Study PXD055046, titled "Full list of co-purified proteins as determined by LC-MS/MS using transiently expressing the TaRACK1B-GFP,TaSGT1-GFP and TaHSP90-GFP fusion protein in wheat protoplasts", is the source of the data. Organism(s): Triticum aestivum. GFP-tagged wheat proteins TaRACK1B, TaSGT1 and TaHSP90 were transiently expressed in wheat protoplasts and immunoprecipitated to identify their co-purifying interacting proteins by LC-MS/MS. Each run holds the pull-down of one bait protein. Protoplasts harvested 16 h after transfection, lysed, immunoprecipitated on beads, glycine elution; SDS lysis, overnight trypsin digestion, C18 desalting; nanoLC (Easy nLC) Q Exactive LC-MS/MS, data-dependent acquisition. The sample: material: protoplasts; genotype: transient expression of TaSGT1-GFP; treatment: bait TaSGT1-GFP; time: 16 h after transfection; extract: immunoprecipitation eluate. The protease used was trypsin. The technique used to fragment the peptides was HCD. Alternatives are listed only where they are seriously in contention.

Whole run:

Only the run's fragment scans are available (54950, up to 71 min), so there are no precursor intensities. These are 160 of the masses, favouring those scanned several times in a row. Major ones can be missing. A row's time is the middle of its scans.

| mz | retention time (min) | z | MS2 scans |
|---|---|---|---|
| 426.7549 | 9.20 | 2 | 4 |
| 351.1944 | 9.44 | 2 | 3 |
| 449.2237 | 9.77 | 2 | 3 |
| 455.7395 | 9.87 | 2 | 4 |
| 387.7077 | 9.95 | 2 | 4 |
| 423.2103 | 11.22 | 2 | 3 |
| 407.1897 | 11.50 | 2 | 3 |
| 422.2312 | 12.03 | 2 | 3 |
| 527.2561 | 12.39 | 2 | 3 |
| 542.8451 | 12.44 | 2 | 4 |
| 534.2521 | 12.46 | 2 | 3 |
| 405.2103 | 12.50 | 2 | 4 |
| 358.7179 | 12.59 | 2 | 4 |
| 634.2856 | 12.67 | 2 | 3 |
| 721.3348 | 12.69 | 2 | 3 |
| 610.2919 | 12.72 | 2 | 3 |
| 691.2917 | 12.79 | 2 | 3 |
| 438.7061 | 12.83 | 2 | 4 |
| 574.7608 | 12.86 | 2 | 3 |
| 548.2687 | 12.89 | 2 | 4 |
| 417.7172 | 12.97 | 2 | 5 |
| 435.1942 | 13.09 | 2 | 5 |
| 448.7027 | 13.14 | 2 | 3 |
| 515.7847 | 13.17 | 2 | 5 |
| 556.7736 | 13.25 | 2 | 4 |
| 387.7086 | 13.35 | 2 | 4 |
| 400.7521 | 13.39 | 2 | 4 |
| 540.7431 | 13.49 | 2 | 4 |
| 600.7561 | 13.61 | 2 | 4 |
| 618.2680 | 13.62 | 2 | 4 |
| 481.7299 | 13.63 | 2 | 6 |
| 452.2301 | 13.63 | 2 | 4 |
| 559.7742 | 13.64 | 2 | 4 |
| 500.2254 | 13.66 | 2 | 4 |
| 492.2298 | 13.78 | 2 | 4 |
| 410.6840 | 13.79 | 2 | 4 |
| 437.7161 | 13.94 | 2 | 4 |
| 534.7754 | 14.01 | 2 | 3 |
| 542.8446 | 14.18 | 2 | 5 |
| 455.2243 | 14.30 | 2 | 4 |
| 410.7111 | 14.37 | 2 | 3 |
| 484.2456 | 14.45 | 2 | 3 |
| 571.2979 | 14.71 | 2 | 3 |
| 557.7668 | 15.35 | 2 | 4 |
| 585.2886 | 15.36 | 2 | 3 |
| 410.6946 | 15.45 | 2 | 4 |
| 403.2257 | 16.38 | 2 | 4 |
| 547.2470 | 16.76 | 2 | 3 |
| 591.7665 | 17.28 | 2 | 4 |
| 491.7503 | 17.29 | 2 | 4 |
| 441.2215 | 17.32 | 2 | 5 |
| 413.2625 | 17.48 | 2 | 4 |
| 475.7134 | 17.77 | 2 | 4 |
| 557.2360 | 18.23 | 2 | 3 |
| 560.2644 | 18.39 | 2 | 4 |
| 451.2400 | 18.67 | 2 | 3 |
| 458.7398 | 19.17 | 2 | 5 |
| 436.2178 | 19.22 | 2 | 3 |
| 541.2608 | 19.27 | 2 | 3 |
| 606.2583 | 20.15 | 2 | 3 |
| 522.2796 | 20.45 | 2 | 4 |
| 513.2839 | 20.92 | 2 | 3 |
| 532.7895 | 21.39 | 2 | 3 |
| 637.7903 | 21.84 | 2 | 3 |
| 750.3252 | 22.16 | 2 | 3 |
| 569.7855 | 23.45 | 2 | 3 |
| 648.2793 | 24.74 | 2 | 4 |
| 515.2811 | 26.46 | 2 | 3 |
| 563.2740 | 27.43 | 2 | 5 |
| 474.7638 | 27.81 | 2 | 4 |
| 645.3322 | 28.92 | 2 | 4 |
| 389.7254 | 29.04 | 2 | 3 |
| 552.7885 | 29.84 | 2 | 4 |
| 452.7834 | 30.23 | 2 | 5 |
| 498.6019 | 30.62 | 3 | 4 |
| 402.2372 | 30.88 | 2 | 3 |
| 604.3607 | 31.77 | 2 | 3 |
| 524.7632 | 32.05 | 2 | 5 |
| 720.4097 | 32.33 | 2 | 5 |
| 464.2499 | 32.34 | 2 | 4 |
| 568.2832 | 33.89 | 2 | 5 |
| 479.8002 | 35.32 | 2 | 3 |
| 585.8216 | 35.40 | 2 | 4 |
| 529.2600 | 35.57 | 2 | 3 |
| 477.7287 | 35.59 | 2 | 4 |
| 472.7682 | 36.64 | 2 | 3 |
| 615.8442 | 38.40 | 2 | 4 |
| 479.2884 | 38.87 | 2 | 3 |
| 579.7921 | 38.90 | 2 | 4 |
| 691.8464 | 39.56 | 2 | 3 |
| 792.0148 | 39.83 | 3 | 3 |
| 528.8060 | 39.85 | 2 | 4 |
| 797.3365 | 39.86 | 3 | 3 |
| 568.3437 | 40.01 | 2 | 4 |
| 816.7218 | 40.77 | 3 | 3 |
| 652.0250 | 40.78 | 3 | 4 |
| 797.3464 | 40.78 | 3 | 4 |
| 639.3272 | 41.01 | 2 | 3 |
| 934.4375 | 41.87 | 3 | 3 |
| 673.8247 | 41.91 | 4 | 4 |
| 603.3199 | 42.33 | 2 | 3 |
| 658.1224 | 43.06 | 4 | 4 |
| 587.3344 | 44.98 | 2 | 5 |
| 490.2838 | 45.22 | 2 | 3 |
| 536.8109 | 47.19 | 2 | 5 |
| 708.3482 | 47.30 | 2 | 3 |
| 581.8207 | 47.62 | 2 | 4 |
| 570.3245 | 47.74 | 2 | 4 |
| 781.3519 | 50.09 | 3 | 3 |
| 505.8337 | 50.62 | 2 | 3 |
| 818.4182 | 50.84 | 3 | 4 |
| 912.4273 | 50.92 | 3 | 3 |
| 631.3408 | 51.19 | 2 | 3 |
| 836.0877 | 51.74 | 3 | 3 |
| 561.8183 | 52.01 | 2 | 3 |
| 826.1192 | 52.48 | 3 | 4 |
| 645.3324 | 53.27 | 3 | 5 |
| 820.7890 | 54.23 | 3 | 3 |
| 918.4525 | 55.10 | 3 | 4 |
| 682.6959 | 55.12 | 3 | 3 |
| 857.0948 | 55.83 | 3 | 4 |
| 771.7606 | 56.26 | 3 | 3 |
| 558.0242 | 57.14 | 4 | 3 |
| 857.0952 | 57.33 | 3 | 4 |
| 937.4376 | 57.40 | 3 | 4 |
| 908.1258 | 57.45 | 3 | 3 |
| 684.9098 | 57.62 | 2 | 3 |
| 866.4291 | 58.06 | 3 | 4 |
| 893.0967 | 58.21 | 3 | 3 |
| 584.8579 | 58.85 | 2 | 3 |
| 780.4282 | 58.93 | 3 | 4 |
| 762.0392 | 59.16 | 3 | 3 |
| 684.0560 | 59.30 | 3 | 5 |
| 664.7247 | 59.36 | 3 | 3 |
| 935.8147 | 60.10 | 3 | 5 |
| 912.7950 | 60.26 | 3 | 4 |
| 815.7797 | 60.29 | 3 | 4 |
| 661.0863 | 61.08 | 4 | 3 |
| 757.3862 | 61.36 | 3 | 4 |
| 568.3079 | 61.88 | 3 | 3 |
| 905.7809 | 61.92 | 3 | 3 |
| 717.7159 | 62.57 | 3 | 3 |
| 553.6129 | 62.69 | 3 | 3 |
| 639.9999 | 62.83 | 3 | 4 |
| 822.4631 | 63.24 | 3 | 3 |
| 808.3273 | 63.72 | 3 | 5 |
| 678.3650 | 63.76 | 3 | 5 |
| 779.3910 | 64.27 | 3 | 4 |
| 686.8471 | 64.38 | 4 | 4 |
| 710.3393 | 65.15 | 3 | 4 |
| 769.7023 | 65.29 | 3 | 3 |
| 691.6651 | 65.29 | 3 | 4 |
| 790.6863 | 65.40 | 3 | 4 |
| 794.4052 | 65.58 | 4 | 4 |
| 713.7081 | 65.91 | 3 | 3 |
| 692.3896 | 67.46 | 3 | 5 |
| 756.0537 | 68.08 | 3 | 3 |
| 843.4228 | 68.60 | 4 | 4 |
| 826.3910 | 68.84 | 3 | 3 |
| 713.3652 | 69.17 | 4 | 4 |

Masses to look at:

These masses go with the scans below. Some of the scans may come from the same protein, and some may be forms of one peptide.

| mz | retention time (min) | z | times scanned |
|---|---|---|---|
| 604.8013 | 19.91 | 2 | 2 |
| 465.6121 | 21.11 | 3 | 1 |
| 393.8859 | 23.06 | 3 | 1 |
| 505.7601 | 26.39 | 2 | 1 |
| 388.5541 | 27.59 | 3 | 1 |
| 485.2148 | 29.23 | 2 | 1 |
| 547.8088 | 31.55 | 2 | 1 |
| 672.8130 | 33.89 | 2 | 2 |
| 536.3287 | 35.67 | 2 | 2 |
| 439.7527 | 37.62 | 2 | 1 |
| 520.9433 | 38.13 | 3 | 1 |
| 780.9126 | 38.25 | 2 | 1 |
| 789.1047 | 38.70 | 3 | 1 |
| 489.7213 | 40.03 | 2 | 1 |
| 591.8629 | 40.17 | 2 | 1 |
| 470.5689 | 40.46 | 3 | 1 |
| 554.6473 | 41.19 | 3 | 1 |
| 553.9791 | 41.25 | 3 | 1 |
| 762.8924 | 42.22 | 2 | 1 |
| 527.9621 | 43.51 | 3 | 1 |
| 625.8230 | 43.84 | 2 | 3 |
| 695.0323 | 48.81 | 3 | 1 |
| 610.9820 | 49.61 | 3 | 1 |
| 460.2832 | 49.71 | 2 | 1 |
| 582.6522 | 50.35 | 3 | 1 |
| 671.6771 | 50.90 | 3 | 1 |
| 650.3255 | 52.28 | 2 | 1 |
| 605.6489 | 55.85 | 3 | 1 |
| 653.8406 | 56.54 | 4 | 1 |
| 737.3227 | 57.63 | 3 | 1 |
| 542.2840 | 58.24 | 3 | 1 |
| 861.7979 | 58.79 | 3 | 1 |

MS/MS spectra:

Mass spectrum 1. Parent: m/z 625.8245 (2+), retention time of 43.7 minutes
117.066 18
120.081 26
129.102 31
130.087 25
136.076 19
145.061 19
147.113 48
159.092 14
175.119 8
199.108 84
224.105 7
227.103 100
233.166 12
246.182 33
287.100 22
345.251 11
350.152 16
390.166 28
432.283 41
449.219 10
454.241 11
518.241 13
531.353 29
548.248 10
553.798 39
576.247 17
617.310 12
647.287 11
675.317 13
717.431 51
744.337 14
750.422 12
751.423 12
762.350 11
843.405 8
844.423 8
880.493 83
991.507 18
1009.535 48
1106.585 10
Fragment ions:
ion	m/z
y1	147.113
y2	246.182
y3	345.251
y4	432.283
y5	531.353
y6	717.431
y7	880.493
y8	1009.535
y9	1106.585
y9^2	553.798
b2	145.061
y1-18	129.102
y1-17	130.087
b3-18	224.105
a2	117.066
prec-17^2	617.310
int(PE-28)	199.108
int(PE)	227.103
int(YW)	350.152
int(PEY)	390.166
int(YWV)	449.219
int(PEYW)	576.247
int(PEYWV)	675.317
int(PEYWVS)	762.350
Y immonium	136.076
W immonium	159.092
Sequences that fit:
1. GSPEYWVSVVK, probability 99%
Source protein: Large ribosomal subunit protein uL16c (rpl16, Q95H50)

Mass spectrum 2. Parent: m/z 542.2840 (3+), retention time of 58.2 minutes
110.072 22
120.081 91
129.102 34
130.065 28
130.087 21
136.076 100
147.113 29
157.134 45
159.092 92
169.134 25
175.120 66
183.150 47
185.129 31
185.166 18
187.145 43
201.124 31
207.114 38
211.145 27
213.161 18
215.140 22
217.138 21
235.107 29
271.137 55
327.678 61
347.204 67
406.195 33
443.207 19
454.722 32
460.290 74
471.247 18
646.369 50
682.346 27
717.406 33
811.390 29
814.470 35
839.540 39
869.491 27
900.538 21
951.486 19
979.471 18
Fragment ions:
ion	m/z
y1	175.120
y3	347.204
y4	460.290
y5	646.369
y6	717.406
b2	235.107
b7	811.390
a2	207.114
int(AL-28)	157.134
int(AL)	185.129
int(IT-28)	187.145
int(IT)	215.140
Y immonium	136.076
W immonium	159.092
Sequences that fit:
1. YALQALEPAWITAR with a sodium ion in place of a proton (+21.982 Da); the site is not settled, probability 90%
Source protein: Large ribosomal subunit protein uL16c (rpl16, Q95H50)

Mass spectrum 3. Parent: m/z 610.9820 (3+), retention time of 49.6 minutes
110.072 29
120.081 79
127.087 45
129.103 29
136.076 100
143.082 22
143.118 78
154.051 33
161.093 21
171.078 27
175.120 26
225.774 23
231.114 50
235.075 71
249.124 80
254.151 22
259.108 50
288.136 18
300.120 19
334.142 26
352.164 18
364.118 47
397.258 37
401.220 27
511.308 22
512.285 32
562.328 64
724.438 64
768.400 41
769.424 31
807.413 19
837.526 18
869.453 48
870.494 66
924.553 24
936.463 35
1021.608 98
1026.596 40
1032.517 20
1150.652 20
Fragment ions:
ion	m/z
y3	397.258
y4	512.285
y6	724.438
y7	837.526
y8	924.553
y9	1021.608
y9^2	511.308
y10	1150.652
b3	334.142
y1-18	129.103
b2-18	259.108
a2	249.124
int(VDH)	352.164
int(SM[+15.9949]E)	364.118
H immonium	110.072
F immonium	120.081
Sequences that fit:
1. EFGISM[+15.9949]EPSILVDHIK, probability 99%
Source protein: proline--tRNA ligase (CAMPLR22A2D_LOCUS2442, A0A9R1JFQ2)

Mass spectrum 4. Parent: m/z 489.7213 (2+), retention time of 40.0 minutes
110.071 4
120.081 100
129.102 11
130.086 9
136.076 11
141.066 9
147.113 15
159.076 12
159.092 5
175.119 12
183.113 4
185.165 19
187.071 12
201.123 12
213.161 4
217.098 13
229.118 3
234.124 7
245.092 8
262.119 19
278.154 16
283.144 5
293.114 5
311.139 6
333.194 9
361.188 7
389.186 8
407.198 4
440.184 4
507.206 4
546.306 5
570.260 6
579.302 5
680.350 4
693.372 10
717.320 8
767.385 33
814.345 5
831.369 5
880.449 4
Fragment ions:
ion	m/z
y1	147.113
y2	278.154
y3	407.198
y4	570.260
y6	831.369
b2	262.119
y1-18	129.102
y1-17	130.086
y3-18	389.186
y6-17	814.345
b2-17	245.092
a2	234.124
int(FY-28)	283.144
int(YE)	293.114
int(FY)	311.139
int(FYE)	440.184
F immonium	120.081
Y immonium	136.076
Sequences that fit:
1. FNFYEMK, probability 99%
Source protein: proline--tRNA ligase (CAMPLR22A2D_LOCUS2442, A0A9R1JFQ2)

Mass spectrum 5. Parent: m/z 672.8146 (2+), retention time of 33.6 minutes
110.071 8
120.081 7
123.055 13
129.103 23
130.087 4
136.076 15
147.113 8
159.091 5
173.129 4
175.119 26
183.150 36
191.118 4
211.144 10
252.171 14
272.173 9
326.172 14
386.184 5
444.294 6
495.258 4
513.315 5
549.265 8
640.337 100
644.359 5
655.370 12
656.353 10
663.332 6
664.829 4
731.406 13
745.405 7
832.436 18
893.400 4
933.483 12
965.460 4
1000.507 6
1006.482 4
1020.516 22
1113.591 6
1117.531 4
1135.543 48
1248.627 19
Fragment ions:
ion	m/z
y1	147.113
y1-18	129.103
y1-17	130.087
Y immonium	136.076
Sequences that fit:
1. EAMQM[+15.9949]IDVYTK, probability 50%
2. EAM[+15.9949]QMIDVYTK, probability 5%
3. another sequence or form, probability 45%
Source protein: proline--tRNA ligase (CAMPLR22A2D_LOCUS2442, A0A9R1JFQ2), if the peptide is right

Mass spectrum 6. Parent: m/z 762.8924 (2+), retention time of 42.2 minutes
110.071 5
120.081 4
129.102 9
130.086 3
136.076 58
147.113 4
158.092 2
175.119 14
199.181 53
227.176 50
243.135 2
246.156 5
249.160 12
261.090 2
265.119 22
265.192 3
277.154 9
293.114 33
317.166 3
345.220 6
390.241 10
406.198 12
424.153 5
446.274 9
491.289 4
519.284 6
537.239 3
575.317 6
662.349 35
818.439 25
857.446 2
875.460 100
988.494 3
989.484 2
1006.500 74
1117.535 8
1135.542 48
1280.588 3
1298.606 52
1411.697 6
Fragment ions:
ion	m/z
y1	175.119
y2	246.156
y4	446.274
y5	575.317
y6	662.349
y8	818.439
y9	875.460
y10	1006.500
y11	1135.542
y12	1298.606
y13	1411.697
b2	227.176
b3	390.241
b4	519.284
y1-17	158.092
y9-18	857.446
y10-18	988.494
y11-18	1117.535
y12-18	1280.588
a2	199.181
a4	491.289
int(LY-28)	249.160
int(EM)	261.090
int(YE-28)	265.119
int(LY)	277.154
int(YE)	293.114
int(LYE)	406.198
int(YEM)	424.153
int(LYEM)	537.239
Y immonium	136.076
Sequences that fit:
1. ILYEMGGVSETVAR, probability 99%
Source protein: Large ribosomal subunit protein uL16c (rpl16, Q95H50)

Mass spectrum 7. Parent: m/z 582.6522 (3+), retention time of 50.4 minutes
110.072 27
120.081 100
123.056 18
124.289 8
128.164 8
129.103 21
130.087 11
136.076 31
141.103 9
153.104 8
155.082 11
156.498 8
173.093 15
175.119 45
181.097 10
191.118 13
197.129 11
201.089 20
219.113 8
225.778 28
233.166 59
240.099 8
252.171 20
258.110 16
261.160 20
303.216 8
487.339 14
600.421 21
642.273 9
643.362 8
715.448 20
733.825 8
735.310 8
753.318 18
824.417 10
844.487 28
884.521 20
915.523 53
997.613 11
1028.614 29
Fragment ions:
ion	m/z
y1	175.119
y2	303.216
y4	487.339
y5	600.421
y6	715.448
y7	844.487
y8	915.523
y9	1028.614
y11^2	643.362
b2	261.160
a2	233.166
int(AE-28)	173.093
int(FA-28)	191.118
int(AE)	201.089
int(FA)	219.113
int(EQ-18)	240.099
int(EQ)	258.110
F immonium	120.081
Sequences that fit:
1. LFAEEQLAEDLALKR, probability 99%
Source protein: Vacuolar ATP synthase subunit D (LOC123054967, A0A3B6DLR7)

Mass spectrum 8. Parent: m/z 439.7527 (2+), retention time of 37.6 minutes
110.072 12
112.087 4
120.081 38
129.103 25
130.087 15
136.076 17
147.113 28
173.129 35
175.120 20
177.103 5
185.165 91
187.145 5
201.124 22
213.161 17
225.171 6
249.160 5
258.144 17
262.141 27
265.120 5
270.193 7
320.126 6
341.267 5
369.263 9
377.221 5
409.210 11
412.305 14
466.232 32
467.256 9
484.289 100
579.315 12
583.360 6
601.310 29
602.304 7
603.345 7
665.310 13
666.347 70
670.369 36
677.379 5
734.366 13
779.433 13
Fragment ions:
ion	m/z
y1	147.113
y2	262.141
y3	409.210
y4	466.232
y5	579.315
y6	666.347
y7	779.433
b2	213.161
y1-18	129.103
y1-17	130.087
a2	185.165
int(IS-28)	173.129
int(IS)	201.124
int(SLG)	258.144
int(GFD)	320.126
F immonium	120.081
Sequences that fit:
1. VISLGFDK, probability 99%
Source protein: non-specific serine/threonine protein kinase (CFC21_042110, A0A9R1JUZ3)

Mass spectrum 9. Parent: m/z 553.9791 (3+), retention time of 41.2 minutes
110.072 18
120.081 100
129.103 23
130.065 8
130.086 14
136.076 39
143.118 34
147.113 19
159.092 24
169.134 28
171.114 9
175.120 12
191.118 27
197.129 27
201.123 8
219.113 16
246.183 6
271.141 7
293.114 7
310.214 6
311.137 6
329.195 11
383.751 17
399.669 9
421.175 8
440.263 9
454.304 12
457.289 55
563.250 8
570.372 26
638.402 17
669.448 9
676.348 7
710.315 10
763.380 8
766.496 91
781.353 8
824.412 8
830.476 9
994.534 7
Fragment ions:
ion	m/z
y1	147.113
y4	457.289
y5	570.372
y6	669.448
y7	766.496
y7^2	383.751
b2	219.113
b6	710.315
b7	781.353
y1-18	129.103
y1-17	130.086
y4-17	440.263
a2	191.118
int(PV-28)	169.134
int(PV)	197.129
int(QAA)	271.141
int(YE)	293.114
int(IPV)	310.214
int(YEQ)	421.175
F immonium	120.081
Y immonium	136.076
Sequences that fit:
1. FAYEQAAIPVIPGRK, probability 99%
Source protein: proline--tRNA ligase (CAMPLR22A2D_LOCUS2442, A0A9R1JFQ2)

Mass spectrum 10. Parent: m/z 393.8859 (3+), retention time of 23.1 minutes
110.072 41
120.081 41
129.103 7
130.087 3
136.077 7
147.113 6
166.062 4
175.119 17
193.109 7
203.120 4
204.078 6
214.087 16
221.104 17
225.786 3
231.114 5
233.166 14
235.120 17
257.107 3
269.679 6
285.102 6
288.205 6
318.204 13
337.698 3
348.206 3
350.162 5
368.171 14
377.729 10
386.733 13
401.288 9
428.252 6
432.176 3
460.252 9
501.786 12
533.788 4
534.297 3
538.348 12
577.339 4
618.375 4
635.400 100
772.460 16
Fragment ions:
ion	m/z
y1	175.119
y2	288.205
y3	401.288
y4	538.348
y4^2	269.679
y5	635.400
y5^2	318.204
y6	772.460
y6^2	386.733
y7^2	460.252
y8^2	533.788
y5-17	618.375
y7-64^2	428.252
y8-64^2	501.786
a2	233.166
int(HP)	235.120
int(M[+15.9949]H-28)	257.107
int(M[+15.9949]H)	285.102
int(PHI)	348.206
H immonium	110.072
F immonium	120.081
Sequences that fit:
1. LFM[+15.9949]HPHIIR, probability 99%
Source protein: non-specific serine/threonine protein kinase (CFC21_042110, A0A9R1JUZ3)

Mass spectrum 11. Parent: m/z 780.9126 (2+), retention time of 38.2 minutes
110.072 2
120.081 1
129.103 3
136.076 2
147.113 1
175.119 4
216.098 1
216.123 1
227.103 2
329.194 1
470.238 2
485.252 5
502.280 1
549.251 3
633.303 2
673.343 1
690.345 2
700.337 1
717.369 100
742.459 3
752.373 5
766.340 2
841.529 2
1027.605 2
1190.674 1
Relative to scan 1, this peptide measures about 310.18 Da heavier. Shifted by that mass: scan 1's y4 to 742.459 (y7 here), y5 to 841.529 (y8 here), y6 to 1027.605 (y9 here), y7 to 1190.674 (y10 here).
Fragment ions:
ion	m/z
y1	175.119
y3	329.194
y7	742.459
y8	841.529
y9	1027.605
y10	1190.674
Y immonium	136.076
Sequences that fit:
1. GSPEYWVSVVKPGR, probability 90%
Source protein: Large ribosomal subunit protein uL16c (rpl16, Q95H50)

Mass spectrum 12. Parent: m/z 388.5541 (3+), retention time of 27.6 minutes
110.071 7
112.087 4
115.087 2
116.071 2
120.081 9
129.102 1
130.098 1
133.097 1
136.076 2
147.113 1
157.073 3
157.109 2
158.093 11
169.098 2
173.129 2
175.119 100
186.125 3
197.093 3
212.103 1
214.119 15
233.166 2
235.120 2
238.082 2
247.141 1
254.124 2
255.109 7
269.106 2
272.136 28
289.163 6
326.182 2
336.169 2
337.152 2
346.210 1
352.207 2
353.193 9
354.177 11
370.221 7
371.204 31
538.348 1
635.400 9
Relative to scan 10, the neutral mass is about 16.00 Da lighter. Recurring here: that scan's y1, y4 and y5.
Fragment ions:
ion	m/z
y1	175.119
y4	538.348
y5	635.400
y1-18	157.109
y1-17	158.093
a2	233.166
int(HP)	235.120
int(MH)	269.106
H immonium	110.071
R-17 immonium	112.087
F immonium	120.081
Sequences that fit:
1. LFMHPHIIR, probability 90%
Source protein: non-specific serine/threonine protein kinase (CFC21_042110, A0A9R1JUZ3)

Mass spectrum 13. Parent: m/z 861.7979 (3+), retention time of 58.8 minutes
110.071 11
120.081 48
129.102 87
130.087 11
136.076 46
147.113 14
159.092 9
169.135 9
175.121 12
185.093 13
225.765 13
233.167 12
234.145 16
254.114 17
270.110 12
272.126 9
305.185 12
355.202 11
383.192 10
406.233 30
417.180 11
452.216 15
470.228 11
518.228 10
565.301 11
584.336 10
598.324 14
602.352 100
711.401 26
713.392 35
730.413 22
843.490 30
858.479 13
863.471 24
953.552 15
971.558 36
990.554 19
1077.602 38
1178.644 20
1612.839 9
Fragment ions:
ion	m/z
y1	147.113
y2	234.145
y3	305.185
y4	406.233
y6	602.352
y7	730.413
y8	843.490
y9	990.554
y10	1077.602
y11	1178.644
y15	1612.839
y16^2	863.471
b8	858.479
b9	971.558
y1-18	129.102
y1-17	130.087
y6-18	584.336
y7-17	713.392
b9-18	953.552
a2	233.167
int(PS)	185.093
int(PSS-18)	254.114
int(PDG)	270.110
int(PSS)	272.126
int(PDGI)	383.192
int(PDGIS)	470.228
F immonium	120.081
Y immonium	136.076
Sequences that fit:
1. FLKPDGISIPSSYTSFIQPVTASK, probability 99%
Source protein: Protein arginine N-methyltransferase (LOC123143713, A0A3B6QBD3)

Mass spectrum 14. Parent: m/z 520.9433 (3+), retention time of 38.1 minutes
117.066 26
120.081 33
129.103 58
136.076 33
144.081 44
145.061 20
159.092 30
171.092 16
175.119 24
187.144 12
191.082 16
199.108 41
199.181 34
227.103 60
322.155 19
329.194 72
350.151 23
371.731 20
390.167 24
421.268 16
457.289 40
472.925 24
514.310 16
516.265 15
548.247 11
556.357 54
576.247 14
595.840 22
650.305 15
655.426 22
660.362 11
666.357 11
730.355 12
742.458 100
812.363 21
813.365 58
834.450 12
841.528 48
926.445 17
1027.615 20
Same neutral mass as scan 11, at another charge and at about the same time. Shared peaks include that scan's y1, y3, y7, y8 and y9.
Fragment ions:
ion	m/z
y1	175.119
y3	329.194
y4	457.289
y5	556.357
y6	655.426
y7	742.458
y7^2	371.731
y8	841.528
y8^2	421.268
y9	1027.615
y9^2	514.310
y10^2	595.840
y11^2	660.362
y12^3	472.925
b2	145.061
a2	117.066
int(PE-28)	199.108
int(PE)	227.103
int(YW-28)	322.155
int(YW)	350.151
int(PEY)	390.167
int(PEYW)	576.247
Y immonium	136.076
W immonium	159.092
Sequences that fit:
1. GSPEYWVSVVKPGR, probability 99%
Source protein: Large ribosomal subunit protein uL16c (rpl16, Q95H50)

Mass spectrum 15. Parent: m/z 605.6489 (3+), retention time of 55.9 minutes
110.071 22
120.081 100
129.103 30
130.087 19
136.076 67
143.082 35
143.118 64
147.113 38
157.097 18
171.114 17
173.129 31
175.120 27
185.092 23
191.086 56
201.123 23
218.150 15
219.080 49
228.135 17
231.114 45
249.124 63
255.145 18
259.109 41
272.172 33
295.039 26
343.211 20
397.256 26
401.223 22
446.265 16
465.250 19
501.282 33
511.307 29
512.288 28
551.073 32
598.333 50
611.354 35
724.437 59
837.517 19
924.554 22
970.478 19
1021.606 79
Relative to scan 3, the neutral mass is about 16.00 Da lighter. The peaks in common include scan 3's y3, y4, y6, y7, y8, y9 and y9^2.
Fragment ions:
ion	m/z
y1	147.113
y3	397.256
y4	512.288
y5	611.354
y6	724.437
y7	837.517
y8	924.554
y9	1021.606
y9^2	511.307
y1-18	129.103
y1-17	130.087
b2-18	259.109
a2	249.124
int(GI-28)	143.118
int(PS-28)	157.097
int(GI)	171.114
int(IS-28)	173.129
int(PS)	185.092
int(SM-28)	191.086
int(IS)	201.123
int(SM)	219.080
int(LVDH)	465.250
H immonium	110.071
F immonium	120.081
Sequences that fit:
1. EFGISMEPSILVDHIK, probability 99%
Source protein: proline--tRNA ligase (CAMPLR22A2D_LOCUS2442, A0A9R1JFQ2)

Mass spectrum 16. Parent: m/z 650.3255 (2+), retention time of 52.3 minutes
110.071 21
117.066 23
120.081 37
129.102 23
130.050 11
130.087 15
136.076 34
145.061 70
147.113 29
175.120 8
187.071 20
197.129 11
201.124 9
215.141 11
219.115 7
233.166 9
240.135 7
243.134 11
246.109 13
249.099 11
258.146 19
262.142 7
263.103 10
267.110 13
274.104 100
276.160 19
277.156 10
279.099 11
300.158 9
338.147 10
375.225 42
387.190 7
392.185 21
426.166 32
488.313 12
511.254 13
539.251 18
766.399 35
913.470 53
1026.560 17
Fragment ions:
ion	m/z
y1	147.113
y2	276.160
y3	375.225
y4	488.313
y6	766.399
y7	913.470
y8	1026.560
b2	145.061
b3	274.104
b4	387.190
y1-18	129.102
y1-17	130.087
y2-18	258.146
a2	117.066
a3	246.109
int(GE)	187.071
int(EL-28)	215.141
int(EL)	243.134
int(FD)	263.103
int(YI)	277.156
int(DY)	279.099
int(GEL)	300.158
int(DYI)	392.185
int(FDY)	426.166
int(LFDY)	539.251
F immonium	120.081
Y immonium	136.076
Sequences that fit:
1. SGELFDYIVEK, probability 99%
Source protein: non-specific serine/threonine protein kinase (CFC21_042110, A0A9R1JUZ3)

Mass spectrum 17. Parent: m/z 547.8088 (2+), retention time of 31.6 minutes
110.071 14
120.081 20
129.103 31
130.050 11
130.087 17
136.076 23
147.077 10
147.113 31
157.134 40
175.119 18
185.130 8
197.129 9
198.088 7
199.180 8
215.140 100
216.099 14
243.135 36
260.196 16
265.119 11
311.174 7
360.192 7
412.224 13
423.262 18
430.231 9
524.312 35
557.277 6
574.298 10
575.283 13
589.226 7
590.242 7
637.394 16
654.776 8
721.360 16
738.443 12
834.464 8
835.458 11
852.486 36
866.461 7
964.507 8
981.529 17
Fragment ions:
ion	m/z
y1	147.113
y2	260.196
y3	423.262
y4	524.312
y5	637.394
y6	738.443
y7	852.486
y8	981.529
b2	243.135
y1-18	129.103
y1-17	130.087
y7-17	835.458
y8-17	964.507
a2	215.140
int(NT-18)	198.088
int(NT)	216.099
int(TY)	265.119
int(NTIT)	430.231
Y immonium	136.076
Sequences that fit:
1. LENTITYIK, probability 99%
Source protein: Vacuolar ATP synthase subunit D (LOC123054967, A0A3B6DLR7)

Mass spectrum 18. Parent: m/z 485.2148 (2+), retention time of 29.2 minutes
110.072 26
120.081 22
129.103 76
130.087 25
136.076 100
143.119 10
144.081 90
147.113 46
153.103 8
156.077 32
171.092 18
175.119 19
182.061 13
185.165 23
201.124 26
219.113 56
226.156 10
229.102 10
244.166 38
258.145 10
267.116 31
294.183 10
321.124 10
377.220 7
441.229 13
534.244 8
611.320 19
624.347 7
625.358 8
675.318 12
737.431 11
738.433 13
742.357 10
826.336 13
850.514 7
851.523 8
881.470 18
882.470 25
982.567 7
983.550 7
Fragment ions:
ion	m/z
y1	147.113
y2	294.183
y5	675.318
y1-18	129.103
y1-17	130.087
y3-64	377.220
y5-64	611.320
y6-64	742.357
a2	267.116
F immonium	120.081
Y immonium	136.076
Sequences that fit:
1. YMAYM[+15.9949]FK, probability 95%
Source protein: Glyceraldehyde 3-phosphate dehydrogenase NAD(P) binding domain-containing protein (CFC21_111145, A0A9R1MPC7)

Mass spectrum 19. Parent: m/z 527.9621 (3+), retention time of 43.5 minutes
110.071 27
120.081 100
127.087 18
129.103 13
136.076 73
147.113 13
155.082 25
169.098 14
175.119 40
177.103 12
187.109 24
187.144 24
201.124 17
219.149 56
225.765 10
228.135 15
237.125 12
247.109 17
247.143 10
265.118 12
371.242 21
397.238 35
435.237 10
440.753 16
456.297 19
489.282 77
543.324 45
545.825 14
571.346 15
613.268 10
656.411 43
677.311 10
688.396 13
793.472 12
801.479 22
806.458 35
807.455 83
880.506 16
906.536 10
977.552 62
Fragment ions:
ion	m/z
y1	175.119
y4	456.297
y5	543.324
y6	656.411
y7	793.472
y7^2	397.238
y8	880.506
y8^2	440.753
y9	977.552
y9^2	489.282
y10^2	545.825
b3	228.135
int(LS)	201.124
int(YT-28)	237.125
int(YT-18)	247.109
int(YT)	265.118
int(LPSH)	435.237
H immonium	110.071
Y immonium	136.076
Sequences that fit:
1. GGIYTLPSHLSPLAR, probability 99%
Source protein: a variant or close relative of non-specific serine/threonine protein kinase (CFC21_042110, A0A9R1JUZ3)

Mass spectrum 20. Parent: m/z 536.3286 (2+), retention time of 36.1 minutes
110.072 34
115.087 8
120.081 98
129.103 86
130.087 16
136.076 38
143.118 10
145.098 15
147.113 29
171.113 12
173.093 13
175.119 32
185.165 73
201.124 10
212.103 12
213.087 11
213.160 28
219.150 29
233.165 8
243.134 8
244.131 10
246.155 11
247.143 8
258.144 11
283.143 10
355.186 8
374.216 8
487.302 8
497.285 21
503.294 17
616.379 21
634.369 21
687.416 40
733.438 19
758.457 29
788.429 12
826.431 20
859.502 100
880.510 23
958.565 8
Fragment ions:
ion	m/z
y1	175.119
y4	503.294
y5	616.379
y6	687.416
y7	758.457
y8	859.502
y9	958.565
b2	213.160
b9-17	880.510
a2	185.165
int(TAA)	244.131
Sequences that fit:
1. LVTAAIQSLR, probability 99%
Source protein: 3-hydroxyisobutyryl-CoA hydrolase (LOC123049974, A0A3B5XZC0)

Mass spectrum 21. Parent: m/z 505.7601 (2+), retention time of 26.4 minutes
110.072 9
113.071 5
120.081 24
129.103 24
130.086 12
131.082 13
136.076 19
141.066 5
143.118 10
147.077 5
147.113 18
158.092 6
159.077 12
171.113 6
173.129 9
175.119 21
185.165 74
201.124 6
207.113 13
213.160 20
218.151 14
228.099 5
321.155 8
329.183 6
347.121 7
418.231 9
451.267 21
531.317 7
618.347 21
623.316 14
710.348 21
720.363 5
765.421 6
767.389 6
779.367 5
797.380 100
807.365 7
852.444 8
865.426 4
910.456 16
Fragment ions:
ion	m/z
y1	147.113
y2	218.151
y4	418.231
y5	531.317
y6	618.347
y7	765.421
y8	852.444
b2	159.077
y1-18	129.103
y1-17	130.086
y2-17	201.124
y3-18	329.183
b2-18	141.066
b3-18	228.099
a2	131.082
F immonium	120.081
Sequences that fit:
1. ASSFSLAEAK, probability 99%
Source protein: Vacuolar ATP synthase subunit D (LOC123054967, A0A3B6DLR7)

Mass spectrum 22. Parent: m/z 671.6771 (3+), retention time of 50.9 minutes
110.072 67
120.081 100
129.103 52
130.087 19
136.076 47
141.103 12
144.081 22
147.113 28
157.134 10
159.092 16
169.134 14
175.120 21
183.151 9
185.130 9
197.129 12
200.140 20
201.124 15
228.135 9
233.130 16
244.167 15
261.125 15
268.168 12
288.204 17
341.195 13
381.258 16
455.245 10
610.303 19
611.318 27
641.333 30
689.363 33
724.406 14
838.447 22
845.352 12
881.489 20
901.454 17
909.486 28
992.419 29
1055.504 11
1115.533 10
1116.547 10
Fragment ions:
ion	m/z
y1	147.113
y2	244.167
y6	689.363
y16^3	610.303
b2	185.130
y1-18	129.103
y1-17	130.087
a2	157.134
H immonium	110.072
F immonium	120.081
Sequences that fit:
1. LAPPQEVFSFAHPNFSPK, probability 60%
2. another sequence or form, probability 40%
Source protein: Protein arginine N-methyltransferase (LOC123143713, A0A3B6QBD3), if the peptide is right

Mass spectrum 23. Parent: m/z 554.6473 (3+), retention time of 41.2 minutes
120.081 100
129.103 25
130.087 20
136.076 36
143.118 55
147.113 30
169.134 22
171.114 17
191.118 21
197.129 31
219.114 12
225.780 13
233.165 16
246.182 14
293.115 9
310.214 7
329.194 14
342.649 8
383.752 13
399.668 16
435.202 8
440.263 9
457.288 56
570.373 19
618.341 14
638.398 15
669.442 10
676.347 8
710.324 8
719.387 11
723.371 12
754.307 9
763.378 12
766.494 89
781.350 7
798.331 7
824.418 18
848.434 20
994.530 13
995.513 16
Fragment ions:
ion	m/z
y1	147.113
y4	457.288
y5	570.373
y6	669.442
y7	766.494
y7^2	383.752
b2	219.114
b7	781.350
y1-18	129.103
y1-17	130.087
y4-17	440.263
a2	191.118
int(PV-28)	169.134
int(PV)	197.129
int(YE)	293.115
int(IPV)	310.214
F immonium	120.081
Y immonium	136.076
Sequences that fit:
1. FAYEQAAIPVIPGRK at M+2, probability 99%
Source protein: proline--tRNA ligase (CAMPLR22A2D_LOCUS2442, A0A9R1JFQ2)

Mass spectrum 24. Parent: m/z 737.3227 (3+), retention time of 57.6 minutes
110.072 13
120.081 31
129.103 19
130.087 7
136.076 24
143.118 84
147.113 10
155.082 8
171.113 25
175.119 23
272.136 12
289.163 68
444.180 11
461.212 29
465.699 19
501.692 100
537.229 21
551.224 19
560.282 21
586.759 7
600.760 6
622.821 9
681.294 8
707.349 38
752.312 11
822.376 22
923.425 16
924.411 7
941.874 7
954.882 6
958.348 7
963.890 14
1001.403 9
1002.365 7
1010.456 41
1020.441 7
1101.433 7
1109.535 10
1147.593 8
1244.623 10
Fragment ions:
ion	m/z
y1	175.119
y8	923.425
y9	1010.456
y10	1109.535
y17^2	963.890
y18^2	1020.441
b2	171.113
b9	1002.365
b10	1101.433
y17-18^2	954.882
a2	143.118
F immonium	120.081
Y immonium	136.076
Sequences that fit:
1. GILGYTDEDVVSNDFVGDTR and a calcium ion in place of two protons (+37.947 Da), position not fixed by the fragments, probability 40%
2. another sequence or form, probability 60%
Source protein: Glyceraldehyde 3-phosphate dehydrogenase NAD(P) binding domain-containing protein (CFC21_111145, A0A9R1MPC7), if the peptide is right

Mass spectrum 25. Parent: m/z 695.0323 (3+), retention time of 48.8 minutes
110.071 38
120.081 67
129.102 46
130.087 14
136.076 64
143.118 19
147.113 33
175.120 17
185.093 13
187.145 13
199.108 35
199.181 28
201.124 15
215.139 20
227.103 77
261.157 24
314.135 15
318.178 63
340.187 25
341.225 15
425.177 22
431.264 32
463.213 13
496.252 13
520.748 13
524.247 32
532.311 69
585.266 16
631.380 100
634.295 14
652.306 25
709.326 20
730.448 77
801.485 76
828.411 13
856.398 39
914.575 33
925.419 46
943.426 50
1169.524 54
Fragment ions:
ion	m/z
y1	147.113
y3	261.157
y4	318.178
y5	431.264
y6	532.311
y7	631.380
y8	730.448
y9	801.485
y10	914.575
b4	425.177
b5	524.247
b6	652.306
b7	709.326
b8	856.398
b9	943.426
b10^2	520.748
b11	1169.524
b11^2	585.266
y1-18	129.102
y1-17	130.087
b6-18	634.295
b9-18	925.419
b9-18^2	463.213
a5	496.252
int(SP)	185.093
int(TI-28)	187.145
int(PE-28)	199.108
int(VT)	201.124
int(TI)	215.139
int(PE)	227.103
int(SPE)	314.135
int(PEL)	340.187
H immonium	110.071
F immonium	120.081
Sequences that fit:
1. EASHVQGFSPELAVVTIGGGK, probability 99%
Source protein: proline--tRNA ligase (CAMPLR22A2D_LOCUS2442, A0A9R1JFQ2)

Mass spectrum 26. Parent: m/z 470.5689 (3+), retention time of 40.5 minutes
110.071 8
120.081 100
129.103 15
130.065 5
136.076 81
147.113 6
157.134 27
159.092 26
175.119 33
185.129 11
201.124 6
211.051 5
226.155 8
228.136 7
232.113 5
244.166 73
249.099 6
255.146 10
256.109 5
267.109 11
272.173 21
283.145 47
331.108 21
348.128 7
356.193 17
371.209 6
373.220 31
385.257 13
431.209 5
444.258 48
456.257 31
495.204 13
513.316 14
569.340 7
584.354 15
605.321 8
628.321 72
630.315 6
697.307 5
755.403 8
Fragment ions:
ion	m/z
y1	175.119
y2	272.173
y3	385.257
y4	513.316
y5	584.354
b2	267.109
b5	697.307
y2-17	255.146
b2-18	249.099
int(PWF)	431.209
H immonium	110.071
F immonium	120.081
W immonium	159.092
Sequences that fit:
1. EHPWFEAQLPR, probability 99%
Source protein: non-specific serine/threonine protein kinase (CFC21_042110, A0A9R1JUZ3)

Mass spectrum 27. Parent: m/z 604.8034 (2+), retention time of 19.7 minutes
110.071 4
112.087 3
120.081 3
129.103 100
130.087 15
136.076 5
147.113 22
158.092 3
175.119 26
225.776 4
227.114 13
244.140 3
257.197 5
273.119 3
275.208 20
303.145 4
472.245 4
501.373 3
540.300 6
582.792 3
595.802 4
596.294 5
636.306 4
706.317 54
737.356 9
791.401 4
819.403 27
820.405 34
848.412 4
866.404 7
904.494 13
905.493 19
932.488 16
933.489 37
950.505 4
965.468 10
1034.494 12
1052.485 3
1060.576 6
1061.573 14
Fragment ions:
ion	m/z
y1	175.119
y6	636.306
y7	737.356
y8	866.404
y9	965.468
b2	244.140
b4	472.245
b7	791.401
b8	848.412
b10	1034.494
y1-17	158.092
y2-17	273.119
b2-17	227.114
prec-18^2	595.802
prec-17^2	596.294
R-17 immonium	112.087
F immonium	120.081
Sequences that fit:
1. SRVETFAGADR, probability 99%
Source protein: proline--tRNA ligase (CAMPLR22A2D_LOCUS2442, A0A9R1JFQ2)

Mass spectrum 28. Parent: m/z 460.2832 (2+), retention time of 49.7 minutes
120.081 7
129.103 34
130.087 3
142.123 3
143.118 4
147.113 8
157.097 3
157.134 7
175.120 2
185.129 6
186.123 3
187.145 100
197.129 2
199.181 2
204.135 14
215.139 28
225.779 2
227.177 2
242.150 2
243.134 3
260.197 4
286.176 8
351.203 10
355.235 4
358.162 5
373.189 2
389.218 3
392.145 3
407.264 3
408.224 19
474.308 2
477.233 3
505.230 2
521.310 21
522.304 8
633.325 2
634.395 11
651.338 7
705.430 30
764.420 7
Fragment ions:
ion	m/z
y1	147.113
y2	204.135
y3	351.203
y4	408.224
y5	521.310
y6	634.395
y7	705.430
b2	215.139
b3	286.176
y1-18	129.103
y1-17	130.087
y2-18	186.123
b2-18	197.129
a2	187.145
int(LA-28)	157.134
int(LA)	185.129
int(IL-28)	199.181
int(IL)	227.177
int(AILG)	355.235
F immonium	120.081
Sequences that fit:
1. TLAILGFGK, probability 99%
Source protein: D-3-phosphoglycerate dehydrogenase (CAMPLR22A2D_LOCUS5073, A0A7H4LPA3)

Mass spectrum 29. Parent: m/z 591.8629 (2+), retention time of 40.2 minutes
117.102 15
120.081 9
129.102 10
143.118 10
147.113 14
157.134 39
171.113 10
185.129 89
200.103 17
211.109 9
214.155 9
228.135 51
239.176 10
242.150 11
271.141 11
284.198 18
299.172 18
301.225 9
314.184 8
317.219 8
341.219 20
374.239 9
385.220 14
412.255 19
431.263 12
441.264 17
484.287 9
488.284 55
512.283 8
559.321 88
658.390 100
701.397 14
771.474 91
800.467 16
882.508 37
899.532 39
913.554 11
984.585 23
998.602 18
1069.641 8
Fragment ions:
ion	m/z
y1	147.113
y3	317.219
y4	374.239
y5	431.263
y6	488.284
y7	559.321
y8	658.390
y9	771.474
y10	899.532
y11	998.602
y12	1069.641
b2	185.129
b3	284.198
b4	412.255
y1-18	129.102
y10-17	882.508
a2	157.134
int(AV-28)	143.118
int(AV)	171.113
int(QL-28)	214.155
int(VQ)	228.135
int(QL)	242.150
int(AVQ)	299.172
int(VQL)	341.219
Sequences that fit:
1. LAVQLVAGGGGIK, probability 99%
Source protein: D-3-phosphoglycerate dehydrogenase (CAMPLR22A2D_LOCUS5073, A0A7H4LPA3)

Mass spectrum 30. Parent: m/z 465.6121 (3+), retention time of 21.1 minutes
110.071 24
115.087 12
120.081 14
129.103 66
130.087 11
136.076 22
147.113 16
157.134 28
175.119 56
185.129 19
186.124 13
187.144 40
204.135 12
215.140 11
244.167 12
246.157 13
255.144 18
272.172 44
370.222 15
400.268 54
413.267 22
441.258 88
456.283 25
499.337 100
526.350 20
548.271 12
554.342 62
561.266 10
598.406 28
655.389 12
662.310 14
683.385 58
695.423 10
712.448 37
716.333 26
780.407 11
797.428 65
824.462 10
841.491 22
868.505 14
Fragment ions:
ion	m/z
y1	175.119
y2	272.172
y3	400.268
y4	499.337
y5	598.406
y6	712.448
y7	841.491
b3	370.222
b4	441.258
b5	554.342
b6	683.385
b7	797.428
y2-17	255.144
y6-17	695.423
y7-17	824.462
b7-17	780.407
a5	526.350
a6	655.389
int(AL-28)	157.134
int(AL)	185.129
Sequences that fit:
1. RVNALENVVKPR, probability 99%
Source protein: Vacuolar ATP synthase subunit D (LOC123054967, A0A3B6DLR7)

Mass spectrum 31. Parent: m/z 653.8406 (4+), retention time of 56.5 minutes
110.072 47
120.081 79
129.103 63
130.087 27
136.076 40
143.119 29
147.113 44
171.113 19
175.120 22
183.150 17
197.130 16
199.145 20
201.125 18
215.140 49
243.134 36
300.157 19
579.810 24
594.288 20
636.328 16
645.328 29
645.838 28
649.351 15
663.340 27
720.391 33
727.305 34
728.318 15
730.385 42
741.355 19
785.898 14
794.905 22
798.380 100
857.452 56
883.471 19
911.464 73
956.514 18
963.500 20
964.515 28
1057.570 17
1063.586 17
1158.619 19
Fragment ions:
ion	m/z
y1	147.113
y6	649.351
y7	720.391
y8	857.452
y9	956.514
y10	1057.570
y11	1158.619
y11^2	579.810
y12^2	645.328
y14^2	730.385
y15^2	794.905
b2	199.145
b5	594.288
b6	741.355
b7	798.380
b8	911.464
y1-18	129.103
y1-17	130.087
y12-18^2	636.328
y15-18^2	785.898
a8	883.471
int(GI-28)	143.119
int(GI)	171.113
int(TV)	201.125
int(LE-28)	215.140
int(LE)	243.134
int(LEG)	300.157
H immonium	110.072
F immonium	120.081
Sequences that fit:
1. VVHEEFGILEGLMTTVHATTATQK, probability 99%
Source protein: Glyceraldehyde 3-phosphate dehydrogenase NAD(P) binding domain-containing protein (CFC21_111145, A0A9R1MPC7)

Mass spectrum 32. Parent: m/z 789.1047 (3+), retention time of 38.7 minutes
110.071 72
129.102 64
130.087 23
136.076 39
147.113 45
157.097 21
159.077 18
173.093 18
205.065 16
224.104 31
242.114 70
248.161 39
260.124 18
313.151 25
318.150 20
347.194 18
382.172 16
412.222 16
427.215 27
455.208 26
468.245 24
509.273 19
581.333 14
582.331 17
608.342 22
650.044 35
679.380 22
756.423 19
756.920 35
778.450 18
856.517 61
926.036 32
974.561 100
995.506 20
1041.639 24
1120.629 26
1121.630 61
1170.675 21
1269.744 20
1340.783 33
Fragment ions:
ion	m/z
y1	147.113
y3	347.194
y8	856.517
y10	1041.639
y11	1170.675
y12	1269.744
y13	1340.783
y19^2	926.036
y20^2	974.561
b2	159.077
b3	260.124
y1-18	129.102
y1-17	130.087
b3-18	242.114
b4-18	313.151
int(TA)	173.093
int(EGKP)	412.222
int(PPATAA)	509.273
Sequences that fit:
1. ASTASPPATAAVAVEGKPTVLVAEK, probability 90%
Source protein: D-3-phosphoglycerate dehydrogenase (CAMPLR22A2D_LOCUS5073, A0A7H4LPA3)

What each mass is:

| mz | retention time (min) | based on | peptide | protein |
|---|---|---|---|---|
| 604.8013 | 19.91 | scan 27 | SRVETFAGADR | proline--tRNA ligase (A0A9R1JFQ2) |
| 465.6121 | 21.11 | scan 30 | RVNALENVVKPR | Vacuolar ATP synthase subunit D (A0A3B6DLR7) |
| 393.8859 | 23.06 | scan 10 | LFM[+15.9949]HPHIIR | non-specific serine/threonine protein kinase (A0A9R1JUZ3) |
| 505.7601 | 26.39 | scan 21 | ASSFSLAEAK | Vacuolar ATP synthase subunit D (A0A3B6DLR7) |
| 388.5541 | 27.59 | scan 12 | LFMHPHIIR | non-specific serine/threonine protein kinase (A0A9R1JUZ3) |
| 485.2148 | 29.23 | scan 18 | YMAYM[+15.9949]FK | Glyceraldehyde 3-phosphate dehydrogenase NAD(P) binding domain-containing protein (A0A9R1MPC7) |
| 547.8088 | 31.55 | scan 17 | LENTITYIK | Vacuolar ATP synthase subunit D (A0A3B6DLR7) |
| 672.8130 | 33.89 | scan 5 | EAMQM[+15.9949]IDVYTK (uncertain) | proline--tRNA ligase (A0A9R1JFQ2), if the peptide is right |
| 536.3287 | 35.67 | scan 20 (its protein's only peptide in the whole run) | LVTAAIQSLR | 3-hydroxyisobutyryl-CoA hydrolase (A0A3B5XZC0) (rests on one peptide) |
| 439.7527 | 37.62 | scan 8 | VISLGFDK | non-specific serine/threonine protein kinase (A0A9R1JUZ3) |
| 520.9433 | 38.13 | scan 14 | GSPEYWVSVVKPGR | rpl16 |
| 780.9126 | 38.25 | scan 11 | GSPEYWVSVVKPGR | rpl16 |
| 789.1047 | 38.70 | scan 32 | ASTASPPATAAVAVEGKPTVLVAEK | D-3-phosphoglycerate dehydrogenase (A0A7H4LPA3) |
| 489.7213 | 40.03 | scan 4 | FNFYEMK | proline--tRNA ligase (A0A9R1JFQ2) |
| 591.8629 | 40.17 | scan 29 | LAVQLVAGGGGIK | D-3-phosphoglycerate dehydrogenase (A0A7H4LPA3) |
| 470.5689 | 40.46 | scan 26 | EHPWFEAQLPR | non-specific serine/threonine protein kinase (A0A9R1JUZ3) |
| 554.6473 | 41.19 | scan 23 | FAYEQAAIPVIPGRK at M+2 | proline--tRNA ligase (A0A9R1JFQ2) |
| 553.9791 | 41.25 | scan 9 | FAYEQAAIPVIPGRK | proline--tRNA ligase (A0A9R1JFQ2) |
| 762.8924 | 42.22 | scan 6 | ILYEMGGVSETVAR | rpl16 |
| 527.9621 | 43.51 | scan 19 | GGIYTLPSHLSPLAR | a variant or close relative of non-specific serine/threonine protein kinase (A0A9R1JUZ3) |
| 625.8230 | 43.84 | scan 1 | GSPEYWVSVVK | rpl16 |
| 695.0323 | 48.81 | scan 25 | EASHVQGFSPELAVVTIGGGK | proline--tRNA ligase (A0A9R1JFQ2) |
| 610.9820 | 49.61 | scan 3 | EFGISM[+15.9949]EPSILVDHIK | proline--tRNA ligase (A0A9R1JFQ2) |
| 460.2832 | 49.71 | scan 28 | TLAILGFGK | D-3-phosphoglycerate dehydrogenase (A0A7H4LPA3) |
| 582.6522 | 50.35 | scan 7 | LFAEEQLAEDLALKR | Vacuolar ATP synthase subunit D (A0A3B6DLR7) |
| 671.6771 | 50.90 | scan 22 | LAPPQEVFSFAHPNFSPK (uncertain) | Protein arginine N-methyltransferase (A0A3B6QBD3), if the peptide is right |
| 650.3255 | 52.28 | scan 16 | SGELFDYIVEK | non-specific serine/threonine protein kinase (A0A9R1JUZ3) |
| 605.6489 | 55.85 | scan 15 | EFGISMEPSILVDHIK | proline--tRNA ligase (A0A9R1JFQ2) |
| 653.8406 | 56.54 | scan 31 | VVHEEFGILEGLMTTVHATTATQK | Glyceraldehyde 3-phosphate dehydrogenase NAD(P) binding domain-containing protein (A0A9R1MPC7) |
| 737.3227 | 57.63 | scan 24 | GILGYTDEDVVSNDFVGDTR with a calcium ion in place of two protons (+37.947 Da) (unlocalised) (only a guess) | Glyceraldehyde 3-phosphate dehydrogenase NAD(P) binding domain-containing protein (A0A9R1MPC7), if the peptide is right |
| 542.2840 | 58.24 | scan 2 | YALQALEPAWITAR plus a sodium ion in place of a proton (+21.982 Da), site not determined | rpl16 |
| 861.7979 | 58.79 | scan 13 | FLKPDGISIPSSYTSFIQPVTASK | Protein arginine N-methyltransferase (A0A3B6QBD3) |

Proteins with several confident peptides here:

- Scans 1, 2, 6, 11 and 14: 4 peptides of Large ribosomal subunit protein uL16c (rpl16, Q95H50). These scans cover residues 32-45 and 88-115 of its 136 residues.
- Scans 3, 4, 9, 15, 23, 25 and 27: 5 peptides of proline--tRNA ligase (CAMPLR22A2D_LOCUS2442, A0A9R1JFQ2). These scans cover residues 137-157, 242-267, 394-400 and 432-447 of its 541 residues. Scan 5 may belong here too.
- Scans 7, 17, 21 and 30: 4 peptides of Vacuolar ATP synthase subunit D (LOC123054967, A0A3B6DLR7). These scans cover residues 65-74, 179-199 and 233-247 of its 270 residues.
- Scans 8, 10, 12, 16, 19 and 26: 5 peptides of non-specific serine/threonine protein kinase (CFC21_042110, A0A9R1JUZ3) or of its close relatives.
- Scans 18 and 31: 2 peptides of Glyceraldehyde 3-phosphate dehydrogenase NAD(P) binding domain-containing protein (CFC21_111145, A0A9R1MPC7). These scans cover residues 112-118 and 260-283 of its 432 residues. Scan 24 may belong here too.
- Scans 28, 29 and 32: 3 peptides of D-3-phosphoglycerate dehydrogenase (CAMPLR22A2D_LOCUS5073, A0A7H4LPA3). These scans cover residues 59-83, 216-224 and 412-424 of its 623 residues.